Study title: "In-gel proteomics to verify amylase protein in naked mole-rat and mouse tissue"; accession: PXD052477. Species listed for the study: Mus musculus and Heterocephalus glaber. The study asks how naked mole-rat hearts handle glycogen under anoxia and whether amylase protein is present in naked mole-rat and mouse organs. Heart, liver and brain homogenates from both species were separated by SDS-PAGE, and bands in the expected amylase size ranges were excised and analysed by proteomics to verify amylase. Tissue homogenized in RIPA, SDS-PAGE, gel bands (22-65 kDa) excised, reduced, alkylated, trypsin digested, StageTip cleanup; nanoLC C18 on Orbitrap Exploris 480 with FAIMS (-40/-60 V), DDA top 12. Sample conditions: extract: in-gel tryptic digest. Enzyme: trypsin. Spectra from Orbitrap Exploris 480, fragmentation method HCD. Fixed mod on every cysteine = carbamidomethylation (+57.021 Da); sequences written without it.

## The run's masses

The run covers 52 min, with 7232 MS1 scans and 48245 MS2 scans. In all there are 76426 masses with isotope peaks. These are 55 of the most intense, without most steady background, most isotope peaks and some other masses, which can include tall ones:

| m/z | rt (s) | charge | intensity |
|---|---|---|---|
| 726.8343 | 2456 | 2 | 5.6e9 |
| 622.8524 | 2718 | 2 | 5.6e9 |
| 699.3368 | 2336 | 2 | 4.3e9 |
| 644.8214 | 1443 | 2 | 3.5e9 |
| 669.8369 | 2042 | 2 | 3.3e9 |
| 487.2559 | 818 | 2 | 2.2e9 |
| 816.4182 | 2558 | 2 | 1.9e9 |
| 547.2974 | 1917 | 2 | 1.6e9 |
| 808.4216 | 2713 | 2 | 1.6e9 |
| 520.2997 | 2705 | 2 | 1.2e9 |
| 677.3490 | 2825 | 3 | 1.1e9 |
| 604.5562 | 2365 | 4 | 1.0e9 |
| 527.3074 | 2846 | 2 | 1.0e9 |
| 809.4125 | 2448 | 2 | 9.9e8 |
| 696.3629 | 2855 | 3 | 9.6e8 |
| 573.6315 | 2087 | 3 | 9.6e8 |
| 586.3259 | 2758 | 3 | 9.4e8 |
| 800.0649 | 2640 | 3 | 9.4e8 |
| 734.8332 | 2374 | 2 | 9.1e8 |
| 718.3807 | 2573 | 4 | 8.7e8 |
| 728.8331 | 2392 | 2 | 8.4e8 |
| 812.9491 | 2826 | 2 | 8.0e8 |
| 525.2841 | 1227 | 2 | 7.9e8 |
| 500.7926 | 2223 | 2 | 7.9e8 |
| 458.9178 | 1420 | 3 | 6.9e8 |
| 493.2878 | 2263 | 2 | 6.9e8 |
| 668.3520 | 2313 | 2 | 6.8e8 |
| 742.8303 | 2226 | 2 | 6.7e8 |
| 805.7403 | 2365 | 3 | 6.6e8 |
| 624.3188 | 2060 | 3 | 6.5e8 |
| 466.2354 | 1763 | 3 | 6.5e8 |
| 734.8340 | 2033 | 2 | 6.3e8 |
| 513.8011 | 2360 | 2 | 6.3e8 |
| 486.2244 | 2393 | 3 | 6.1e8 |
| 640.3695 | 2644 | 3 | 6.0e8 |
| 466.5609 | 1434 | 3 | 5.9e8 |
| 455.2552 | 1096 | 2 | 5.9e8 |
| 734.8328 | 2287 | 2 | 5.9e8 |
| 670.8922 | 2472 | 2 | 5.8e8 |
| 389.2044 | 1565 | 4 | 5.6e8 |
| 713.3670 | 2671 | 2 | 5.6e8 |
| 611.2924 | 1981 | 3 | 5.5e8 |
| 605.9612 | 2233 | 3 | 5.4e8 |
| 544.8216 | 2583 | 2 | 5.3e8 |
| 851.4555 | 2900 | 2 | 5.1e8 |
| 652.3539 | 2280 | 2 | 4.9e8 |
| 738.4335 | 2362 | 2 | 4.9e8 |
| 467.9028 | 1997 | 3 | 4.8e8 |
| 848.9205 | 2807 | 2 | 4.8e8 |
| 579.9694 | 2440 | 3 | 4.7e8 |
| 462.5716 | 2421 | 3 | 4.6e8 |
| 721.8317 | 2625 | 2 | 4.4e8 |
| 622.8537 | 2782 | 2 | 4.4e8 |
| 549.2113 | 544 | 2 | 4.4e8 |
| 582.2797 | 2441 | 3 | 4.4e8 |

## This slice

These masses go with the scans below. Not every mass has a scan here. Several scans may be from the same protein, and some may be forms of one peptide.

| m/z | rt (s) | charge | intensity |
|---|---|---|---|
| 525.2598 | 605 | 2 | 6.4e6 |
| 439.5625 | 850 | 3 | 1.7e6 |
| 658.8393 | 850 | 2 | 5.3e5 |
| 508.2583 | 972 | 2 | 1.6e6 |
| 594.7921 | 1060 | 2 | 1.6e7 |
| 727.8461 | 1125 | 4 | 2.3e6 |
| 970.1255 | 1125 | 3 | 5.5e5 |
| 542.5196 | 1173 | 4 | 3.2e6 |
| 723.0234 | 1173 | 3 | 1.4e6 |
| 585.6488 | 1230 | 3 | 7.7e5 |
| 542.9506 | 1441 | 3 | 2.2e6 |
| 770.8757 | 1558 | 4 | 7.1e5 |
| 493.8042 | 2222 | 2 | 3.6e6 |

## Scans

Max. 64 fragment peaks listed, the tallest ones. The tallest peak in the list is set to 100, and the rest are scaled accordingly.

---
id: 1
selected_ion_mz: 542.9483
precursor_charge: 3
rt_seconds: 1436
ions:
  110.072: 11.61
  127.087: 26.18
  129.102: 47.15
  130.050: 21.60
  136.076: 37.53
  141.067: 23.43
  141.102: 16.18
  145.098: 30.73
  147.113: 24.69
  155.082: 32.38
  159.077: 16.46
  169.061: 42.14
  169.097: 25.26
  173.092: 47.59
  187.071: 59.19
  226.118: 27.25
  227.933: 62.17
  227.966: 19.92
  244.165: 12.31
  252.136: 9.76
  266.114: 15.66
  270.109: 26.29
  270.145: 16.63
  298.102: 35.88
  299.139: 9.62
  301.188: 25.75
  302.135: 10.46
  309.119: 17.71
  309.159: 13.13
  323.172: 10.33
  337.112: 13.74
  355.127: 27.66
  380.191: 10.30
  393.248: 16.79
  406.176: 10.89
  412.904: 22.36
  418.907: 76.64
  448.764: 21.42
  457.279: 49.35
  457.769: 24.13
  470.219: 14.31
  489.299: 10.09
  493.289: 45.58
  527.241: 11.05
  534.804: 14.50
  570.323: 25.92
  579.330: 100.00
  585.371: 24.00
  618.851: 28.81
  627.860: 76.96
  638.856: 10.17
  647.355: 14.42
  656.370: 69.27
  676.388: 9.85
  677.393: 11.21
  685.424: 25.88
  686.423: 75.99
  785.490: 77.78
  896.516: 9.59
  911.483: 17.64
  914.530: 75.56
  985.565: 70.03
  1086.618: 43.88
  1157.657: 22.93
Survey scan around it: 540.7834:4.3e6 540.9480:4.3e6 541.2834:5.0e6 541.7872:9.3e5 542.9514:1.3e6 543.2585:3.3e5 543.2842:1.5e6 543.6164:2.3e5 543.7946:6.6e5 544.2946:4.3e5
Ion assignments: internal-GP-CO (127.087), y1-H2O (129.102), internal-PA-CO (141.102), internal-AT-CO (145.098), y1 (147.113), internal-GP (155.082), a2 (159.077), b2-H2O (169.061), internal-PA (169.097), internal-AT (173.092), b2 (187.071), internal-GPA (226.118), y2 (244.165), internal-PAT-H2O (252.136), internal-PAT (270.145), b3-H2O (298.102), y3 (301.188), internal-TAE (302.135), b4-H2O (355.127), y8²⁺ (393.248), y9-H2O²⁺ (448.764), y5 (457.279), y9²⁺ (457.769), y10²⁺ (493.289), y11-H2O²⁺ (534.804), y12-H2O²⁺ (570.323), y12²⁺ (579.330), y6 (585.371), y13-H2O²⁺ (618.851), y13²⁺ (627.860), y14-H2O²⁺ (647.355), y14²⁺ (656.370), y7 (686.423), y8 (785.490), y9-H2O (896.516), y9 (914.530), y10 (985.565), y11 (1086.618), y12 (1157.657)
Peptide matches:
- EGEGPATAEVTKGVGPK [0.99]
Source protein: Neuromodulin (GAP43, A0A0P6J110, Heterocephalus glaber)

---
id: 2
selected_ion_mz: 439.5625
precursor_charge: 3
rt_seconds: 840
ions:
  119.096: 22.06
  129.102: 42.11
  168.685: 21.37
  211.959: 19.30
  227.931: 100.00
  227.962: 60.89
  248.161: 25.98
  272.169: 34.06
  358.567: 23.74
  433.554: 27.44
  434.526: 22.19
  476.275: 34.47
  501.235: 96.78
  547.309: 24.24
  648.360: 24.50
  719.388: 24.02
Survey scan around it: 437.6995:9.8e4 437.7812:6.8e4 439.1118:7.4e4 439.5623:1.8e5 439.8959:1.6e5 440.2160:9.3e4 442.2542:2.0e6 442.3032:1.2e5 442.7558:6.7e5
Ion assignments: y1-H2O (129.102), y2 (248.161), prec-H2O³⁺ (433.554), y4 (476.275), b5 (501.235), y5 (547.309), y6 (648.360), y7 (719.388)
Peptide matches:
- KEGEGPATAEVTK [0.99]
Source protein: Neuromodulin (GAP43, A0A0P6J110, Heterocephalus glaber)

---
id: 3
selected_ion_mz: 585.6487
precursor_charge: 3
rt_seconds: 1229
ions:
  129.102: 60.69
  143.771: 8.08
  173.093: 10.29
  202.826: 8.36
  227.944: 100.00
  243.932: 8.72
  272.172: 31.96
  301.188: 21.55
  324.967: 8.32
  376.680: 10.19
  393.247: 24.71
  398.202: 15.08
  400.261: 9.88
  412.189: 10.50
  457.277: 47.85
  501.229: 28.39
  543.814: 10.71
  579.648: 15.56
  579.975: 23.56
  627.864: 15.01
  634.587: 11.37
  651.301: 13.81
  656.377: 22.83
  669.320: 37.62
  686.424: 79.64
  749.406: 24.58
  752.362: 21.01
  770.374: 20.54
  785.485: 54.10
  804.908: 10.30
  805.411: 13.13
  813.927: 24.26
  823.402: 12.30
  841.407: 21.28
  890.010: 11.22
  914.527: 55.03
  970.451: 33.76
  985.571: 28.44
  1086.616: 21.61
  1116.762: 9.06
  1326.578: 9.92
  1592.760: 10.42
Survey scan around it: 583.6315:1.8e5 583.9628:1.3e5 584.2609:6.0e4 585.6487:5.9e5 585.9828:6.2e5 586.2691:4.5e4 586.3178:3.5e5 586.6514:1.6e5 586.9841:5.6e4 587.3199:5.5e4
Compared with scan 1, this peptide measures about 128.10 Da heavier. Recurring here: scan 1's y7, y8, y8²⁺, y9, y10, y11, y13²⁺ and y14²⁺.
Ion assignments: y1-H2O (129.102), internal-AT (173.093), y3 (301.188), b8-H2O²⁺ (376.680), y8²⁺ (393.247), y4 (400.261), y5 (457.277), b5 (501.229), y11²⁺ (543.814), prec-H2O³⁺ (579.648), prec-NH3³⁺ (579.975), y13²⁺ (627.864), b7-H2O (651.301), y14²⁺ (656.377), b7 (669.320), y7 (686.424), y16²⁺ (749.406), b8-H2O (752.362), b8 (770.374), y8 (785.485), b17²⁺ (804.908), y17-NH3²⁺ (805.411), y17²⁺ (813.927), b9-H2O (823.402), b9 (841.407), y9 (914.527), b10 (970.451), y10 (985.571), y11 (1086.616)
Peptide matches:
- KEGEGPATAEVTKGVGPK [0.99]
Source protein: Neuromodulin (GAP43, A0A0P6J110, Heterocephalus glaber)

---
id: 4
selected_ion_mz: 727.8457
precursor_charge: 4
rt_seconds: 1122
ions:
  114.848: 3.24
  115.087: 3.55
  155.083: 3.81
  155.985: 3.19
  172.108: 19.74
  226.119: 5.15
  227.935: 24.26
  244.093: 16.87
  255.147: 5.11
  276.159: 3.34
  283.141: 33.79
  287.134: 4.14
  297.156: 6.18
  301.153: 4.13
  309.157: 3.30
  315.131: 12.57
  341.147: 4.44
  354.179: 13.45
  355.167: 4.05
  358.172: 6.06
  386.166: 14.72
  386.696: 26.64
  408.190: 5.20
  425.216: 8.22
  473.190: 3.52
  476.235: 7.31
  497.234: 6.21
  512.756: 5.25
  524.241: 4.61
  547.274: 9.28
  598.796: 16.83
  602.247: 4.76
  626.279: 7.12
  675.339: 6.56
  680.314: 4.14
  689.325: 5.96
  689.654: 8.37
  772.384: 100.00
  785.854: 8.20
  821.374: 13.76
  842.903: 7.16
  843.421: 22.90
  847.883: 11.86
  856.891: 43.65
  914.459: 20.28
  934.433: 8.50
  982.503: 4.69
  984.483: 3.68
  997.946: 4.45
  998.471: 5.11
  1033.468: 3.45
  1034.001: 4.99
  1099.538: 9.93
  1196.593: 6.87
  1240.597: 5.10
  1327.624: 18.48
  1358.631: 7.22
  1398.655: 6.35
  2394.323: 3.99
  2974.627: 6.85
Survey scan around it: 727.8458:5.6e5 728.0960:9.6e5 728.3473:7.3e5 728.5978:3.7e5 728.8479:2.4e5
Ion assignments: internal-PG (155.083), internal-PQ (226.119), b3 (244.093), y2 (276.159), internal-PGQ (283.141), a4 (287.134), internal-APQ (297.156), b4 (315.131), internal-GAPD (341.147), internal-APGQ (354.179), a5 (358.172), b5 (386.166), y7²⁺ (386.696), internal-PGQAA (425.216), y4 (476.235), internal-PQAAE (497.234), y10-H2O²⁺ (512.756), b17³⁺ (524.241), y5 (547.274), y12²⁺ (598.796), b7 (602.247), internal-PQAAEE (626.279), y6 (675.339), b23³⁺ (689.325), b23³⁺ iso1 (689.654), y7 (772.384), b17²⁺ (785.854), b18²⁺ (821.374), y8 (843.421), b19-H2O²⁺ (847.883), b19²⁺ (856.891), y9 (914.459), b22²⁺ (997.946), b23²⁺ (1033.468), y11 (1099.538), y12 (1196.593), b15 (1358.631)
Peptide matches:
- AGDAASEEKGKGEGAPDAAPGQAAPQAAEEK [0.99]
Source protein: Neuromodulin (GAP43, A0A0P6J110, Heterocephalus glaber)

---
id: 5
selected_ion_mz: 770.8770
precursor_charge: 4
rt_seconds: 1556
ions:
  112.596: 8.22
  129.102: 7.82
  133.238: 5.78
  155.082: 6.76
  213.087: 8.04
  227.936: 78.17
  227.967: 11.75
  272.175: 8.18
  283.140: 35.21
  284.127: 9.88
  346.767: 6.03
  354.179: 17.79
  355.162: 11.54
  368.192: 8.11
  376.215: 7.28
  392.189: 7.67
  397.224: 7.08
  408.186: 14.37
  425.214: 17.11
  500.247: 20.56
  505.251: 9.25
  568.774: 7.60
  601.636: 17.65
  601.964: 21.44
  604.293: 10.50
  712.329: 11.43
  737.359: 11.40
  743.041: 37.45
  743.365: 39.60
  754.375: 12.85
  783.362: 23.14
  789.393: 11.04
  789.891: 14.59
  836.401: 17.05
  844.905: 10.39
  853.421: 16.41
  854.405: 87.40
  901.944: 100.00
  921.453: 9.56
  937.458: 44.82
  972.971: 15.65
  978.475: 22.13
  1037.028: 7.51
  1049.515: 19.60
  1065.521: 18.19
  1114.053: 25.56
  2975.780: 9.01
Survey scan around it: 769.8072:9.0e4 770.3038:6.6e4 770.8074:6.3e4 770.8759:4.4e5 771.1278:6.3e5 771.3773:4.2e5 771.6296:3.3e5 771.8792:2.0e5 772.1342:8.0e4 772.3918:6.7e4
Ion assignments: y1-H2O (129.102), internal-PG (155.082), internal-PD (213.087), internal-PGQ (283.140), internal-APD (284.127), b4-H2O (354.179), b4-NH3 (355.162), internal-QAAP (368.192), y4 (376.215), b9²⁺ (392.189), internal-PGQAA (425.214), b6 (500.247), b13²⁺ (568.774), y18³⁺ (601.636), b14²⁺ (604.293), b8 (712.329), y23³⁺ (743.041), b17-H2O²⁺ (743.365), b9 (783.362), y16²⁺ (789.393), y16²⁺ iso1 (789.891), b10-H2O (836.401), y17-NH3²⁺ (844.905), y17²⁺ (853.421), b10 (854.405), y18²⁺ (901.944), y9 (921.453), y19²⁺ (937.458), y20²⁺ (972.971), y10 (978.475), y21²⁺ (1037.028), y11 (1049.515), y22²⁺ (1065.521), y23²⁺ (1114.053)
Peptide matches:
- GKGEGAPDAAPGQAAPQAAEEKAGSVETESAAK [0.90]
Source protein: Neuromodulin (GAP43, A0A0P6J110, Heterocephalus glaber)

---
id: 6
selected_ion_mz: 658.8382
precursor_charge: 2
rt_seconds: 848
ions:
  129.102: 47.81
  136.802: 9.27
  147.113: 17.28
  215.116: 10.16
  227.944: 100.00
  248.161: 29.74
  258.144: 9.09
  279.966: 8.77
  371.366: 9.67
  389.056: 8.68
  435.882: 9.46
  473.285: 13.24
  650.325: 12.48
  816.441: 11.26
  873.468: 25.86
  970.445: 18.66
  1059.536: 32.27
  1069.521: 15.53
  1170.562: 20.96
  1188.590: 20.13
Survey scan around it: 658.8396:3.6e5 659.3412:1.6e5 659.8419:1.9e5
Ion assignments: y1-H2O (129.102), y1 (147.113), y2 (248.161), b2 (258.144), prec-NH3²⁺ (650.325), y8 (816.441), y9 (873.468), b10 (970.445), y11 (1059.536), b11 (1069.521), b12 (1170.562), y12 (1188.590)
Peptide matches:
- KEGEGPATAEVTK [0.99]
Source protein: Neuromodulin (GAP43, A0A0P6J110, Heterocephalus glaber)

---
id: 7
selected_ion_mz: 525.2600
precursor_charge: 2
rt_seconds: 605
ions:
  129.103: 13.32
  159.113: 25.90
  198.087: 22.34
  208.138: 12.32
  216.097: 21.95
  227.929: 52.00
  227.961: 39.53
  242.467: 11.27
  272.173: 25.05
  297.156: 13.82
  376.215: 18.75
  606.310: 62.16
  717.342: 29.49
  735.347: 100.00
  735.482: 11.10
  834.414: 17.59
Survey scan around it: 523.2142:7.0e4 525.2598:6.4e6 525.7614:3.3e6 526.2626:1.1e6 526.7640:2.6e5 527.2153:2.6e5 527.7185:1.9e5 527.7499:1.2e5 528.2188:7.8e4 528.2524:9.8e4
Ion assignments: y1-H2O (129.103), b3-H2O (198.087), b3 (216.097), b4-H2O (297.156), y4 (376.215), y6 (606.310), y7-H2O (717.342), y7 (735.347), y8 (834.414)
Peptide matches:
- AGSVETESAAK [0.90]
Source protein: Neuromodulin (GAP43, A0A0P6J110, Heterocephalus glaber)

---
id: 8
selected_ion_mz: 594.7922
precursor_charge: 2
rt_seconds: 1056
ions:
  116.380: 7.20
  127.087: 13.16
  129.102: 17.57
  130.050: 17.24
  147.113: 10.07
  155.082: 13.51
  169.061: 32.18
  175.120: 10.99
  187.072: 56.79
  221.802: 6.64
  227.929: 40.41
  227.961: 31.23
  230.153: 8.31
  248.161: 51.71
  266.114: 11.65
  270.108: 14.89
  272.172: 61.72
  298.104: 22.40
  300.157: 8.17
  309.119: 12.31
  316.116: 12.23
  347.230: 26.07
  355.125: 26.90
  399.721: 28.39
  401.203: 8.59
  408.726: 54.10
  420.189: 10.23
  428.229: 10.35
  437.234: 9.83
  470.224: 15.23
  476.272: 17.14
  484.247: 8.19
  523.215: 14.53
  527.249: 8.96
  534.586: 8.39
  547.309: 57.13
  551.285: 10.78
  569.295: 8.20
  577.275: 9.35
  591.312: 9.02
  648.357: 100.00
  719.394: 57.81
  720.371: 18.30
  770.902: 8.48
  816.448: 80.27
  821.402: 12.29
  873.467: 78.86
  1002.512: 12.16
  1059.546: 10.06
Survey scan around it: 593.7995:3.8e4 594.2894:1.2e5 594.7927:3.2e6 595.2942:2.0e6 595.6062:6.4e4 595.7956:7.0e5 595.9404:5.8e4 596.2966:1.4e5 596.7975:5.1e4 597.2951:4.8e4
Compared with scan 6, this peptide measures about 128.09 Da lighter. The peaks in common include that scan's y1, y2, y8 and y9.
Ion assignments: internal-GP-CO (127.087), y1-H2O (129.102), y1 (147.113), internal-GP (155.082), b2-H2O (169.061), b2 (187.072), y2-H2O (230.153), y2 (248.161), b3-H2O (298.104), internal-AEV (300.157), b3 (316.116), y3 (347.230), b4-H2O (355.125), y8-H2O²⁺ (399.721), internal-TAEV (401.203), y8²⁺ (408.726), y9-H2O²⁺ (428.229), y9²⁺ (437.234), internal-PATAE (470.224), y4 (476.272), b6-H2O (523.215), y5 (547.309), internal-PATAEV (569.295), y6 (648.357), y7 (719.394), y8 (816.448), y9 (873.467), y10 (1002.512)
Peptide matches:
- EGEGPATAEVTK [0.99]
Source protein: Neuromodulin (GAP43, A0A0P6J110, Heterocephalus glaber)

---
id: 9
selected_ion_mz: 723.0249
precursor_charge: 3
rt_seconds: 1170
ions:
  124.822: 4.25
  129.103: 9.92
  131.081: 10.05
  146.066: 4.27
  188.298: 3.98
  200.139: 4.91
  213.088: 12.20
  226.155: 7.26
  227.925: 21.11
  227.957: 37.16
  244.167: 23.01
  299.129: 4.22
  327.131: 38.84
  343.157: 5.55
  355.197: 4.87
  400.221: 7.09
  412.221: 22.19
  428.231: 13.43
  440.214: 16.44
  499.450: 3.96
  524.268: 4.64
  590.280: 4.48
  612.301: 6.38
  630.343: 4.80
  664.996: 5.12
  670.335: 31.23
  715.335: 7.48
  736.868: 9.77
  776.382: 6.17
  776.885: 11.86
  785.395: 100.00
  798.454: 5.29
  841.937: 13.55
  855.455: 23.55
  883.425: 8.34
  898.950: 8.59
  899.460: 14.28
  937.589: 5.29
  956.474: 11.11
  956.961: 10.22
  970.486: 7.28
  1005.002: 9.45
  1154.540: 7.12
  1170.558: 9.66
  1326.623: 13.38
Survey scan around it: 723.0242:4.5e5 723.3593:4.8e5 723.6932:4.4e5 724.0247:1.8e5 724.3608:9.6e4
Ion assignments: y1-H2O (129.103), a2 (131.081), internal-KA (200.139), internal-PD (213.088), y2-H2O (226.155), y2 (244.167), internal-PDN (327.131), y3-H2O (355.197), internal-PSSK (400.221), internal-NLPS (412.221), y8²⁺ (428.231), internal-PDNL (440.214), b12-H2O²⁺ (590.280), y5 (630.343), y19³⁺ (670.335), y14²⁺ (736.868), y15-H2O²⁺ (776.382), y15-NH3²⁺ (776.885), y15²⁺ (785.395), y16²⁺ (841.937), y8 (855.455), y17²⁺ (898.950), y18²⁺ (956.474), y9 (970.486), y19²⁺ (1005.002), y11 (1170.558)
Peptide matches:
- ASPDNLPSSKAEDGPAKEEPK [0.99]
Source protein: Neuromodulin (GAP43, A0A0P6J110, Heterocephalus glaber)

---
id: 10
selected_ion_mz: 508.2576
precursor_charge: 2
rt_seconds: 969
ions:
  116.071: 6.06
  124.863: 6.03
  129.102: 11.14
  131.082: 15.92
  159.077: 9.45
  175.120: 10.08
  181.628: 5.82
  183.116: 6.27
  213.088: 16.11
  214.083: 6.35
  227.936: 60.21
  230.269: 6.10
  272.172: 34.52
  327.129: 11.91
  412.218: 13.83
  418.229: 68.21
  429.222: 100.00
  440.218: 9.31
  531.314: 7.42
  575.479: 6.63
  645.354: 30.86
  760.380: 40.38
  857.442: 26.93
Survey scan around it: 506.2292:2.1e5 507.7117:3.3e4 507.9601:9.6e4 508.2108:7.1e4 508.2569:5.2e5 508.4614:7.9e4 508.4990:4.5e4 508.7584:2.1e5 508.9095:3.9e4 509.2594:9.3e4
Ion assignments: y1-H2O (129.102), a2 (131.082), b2 (159.077), internal-PD (213.088), internal-PDN (327.129), internal-NLPS (412.218), y4 (418.229), y8²⁺ (429.222), y5 (531.314), y6 (645.354), y7 (760.380), y8 (857.442)
Peptide matches:
- ASPDNLPSSK [0.99]
Source protein: Neuromodulin (GAP43, A0A0P6J110, Heterocephalus glaber)

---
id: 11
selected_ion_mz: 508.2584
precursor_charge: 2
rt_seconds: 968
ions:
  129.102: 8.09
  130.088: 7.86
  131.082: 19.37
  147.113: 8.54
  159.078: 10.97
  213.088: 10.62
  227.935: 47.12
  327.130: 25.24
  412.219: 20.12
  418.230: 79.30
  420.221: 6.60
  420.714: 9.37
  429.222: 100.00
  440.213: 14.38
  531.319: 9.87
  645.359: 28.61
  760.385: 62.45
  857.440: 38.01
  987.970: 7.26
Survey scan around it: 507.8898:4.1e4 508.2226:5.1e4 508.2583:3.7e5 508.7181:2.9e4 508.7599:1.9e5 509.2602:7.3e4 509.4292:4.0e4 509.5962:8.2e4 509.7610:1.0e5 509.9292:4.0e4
The same precursor as scan 10 and at about the same time. Shared peaks include that scan's b2, y4, y5, y6, y7, y8 and y8²⁺.
Ion assignments: y1-H2O (129.102), y1-NH3 (130.088), a2 (131.082), y1 (147.113), b2 (159.078), internal-PD (213.088), internal-PDN (327.130), internal-NLPS (412.219), y4 (418.230), y8-H2O²⁺ (420.221), y8-NH3²⁺ (420.714), y8²⁺ (429.222), internal-PDNL (440.213), y5 (531.319), y6 (645.359), y7 (760.385), y8 (857.440)
Peptide matches:
- ASPDNLPSSK [0.99]
Source protein: Neuromodulin (GAP43, A0A0P6J110, Heterocephalus glaber)

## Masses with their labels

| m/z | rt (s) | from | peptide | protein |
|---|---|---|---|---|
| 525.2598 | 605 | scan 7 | AGSVETESAAK | GAP43 |
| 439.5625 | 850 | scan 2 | KEGEGPATAEVTK | GAP43 |
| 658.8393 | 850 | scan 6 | KEGEGPATAEVTK | GAP43 |
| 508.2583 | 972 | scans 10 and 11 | ASPDNLPSSK | GAP43 |
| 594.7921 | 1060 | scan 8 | EGEGPATAEVTK | GAP43 |
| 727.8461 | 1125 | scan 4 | AGDAASEEKGKGEGAPDAAPGQAAPQAAEEK | GAP43 |
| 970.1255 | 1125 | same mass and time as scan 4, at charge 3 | AGDAASEEKGKGEGAPDAAPGQAAPQAAEEK | GAP43 |
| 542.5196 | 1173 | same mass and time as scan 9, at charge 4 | ASPDNLPSSKAEDGPAKEEPK | GAP43 |
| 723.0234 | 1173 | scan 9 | ASPDNLPSSKAEDGPAKEEPK | GAP43 |
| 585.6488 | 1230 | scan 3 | KEGEGPATAEVTKGVGPK | GAP43 |
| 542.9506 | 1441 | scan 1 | EGEGPATAEVTKGVGPK | GAP43 |
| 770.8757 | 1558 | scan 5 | GKGEGAPDAAPGQAAPQAAEEKAGSVETESAAK | GAP43 |
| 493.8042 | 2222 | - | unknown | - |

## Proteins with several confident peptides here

- Scans 1, 2, 3, 4, 5, 6, 7, 8, 9, 10 and 11: 9 peptides of Neuromodulin (GAP43, A0A0P6J110, Heterocephalus glaber). These scans cover residues 82-99 and 106-168 of its 241 residues.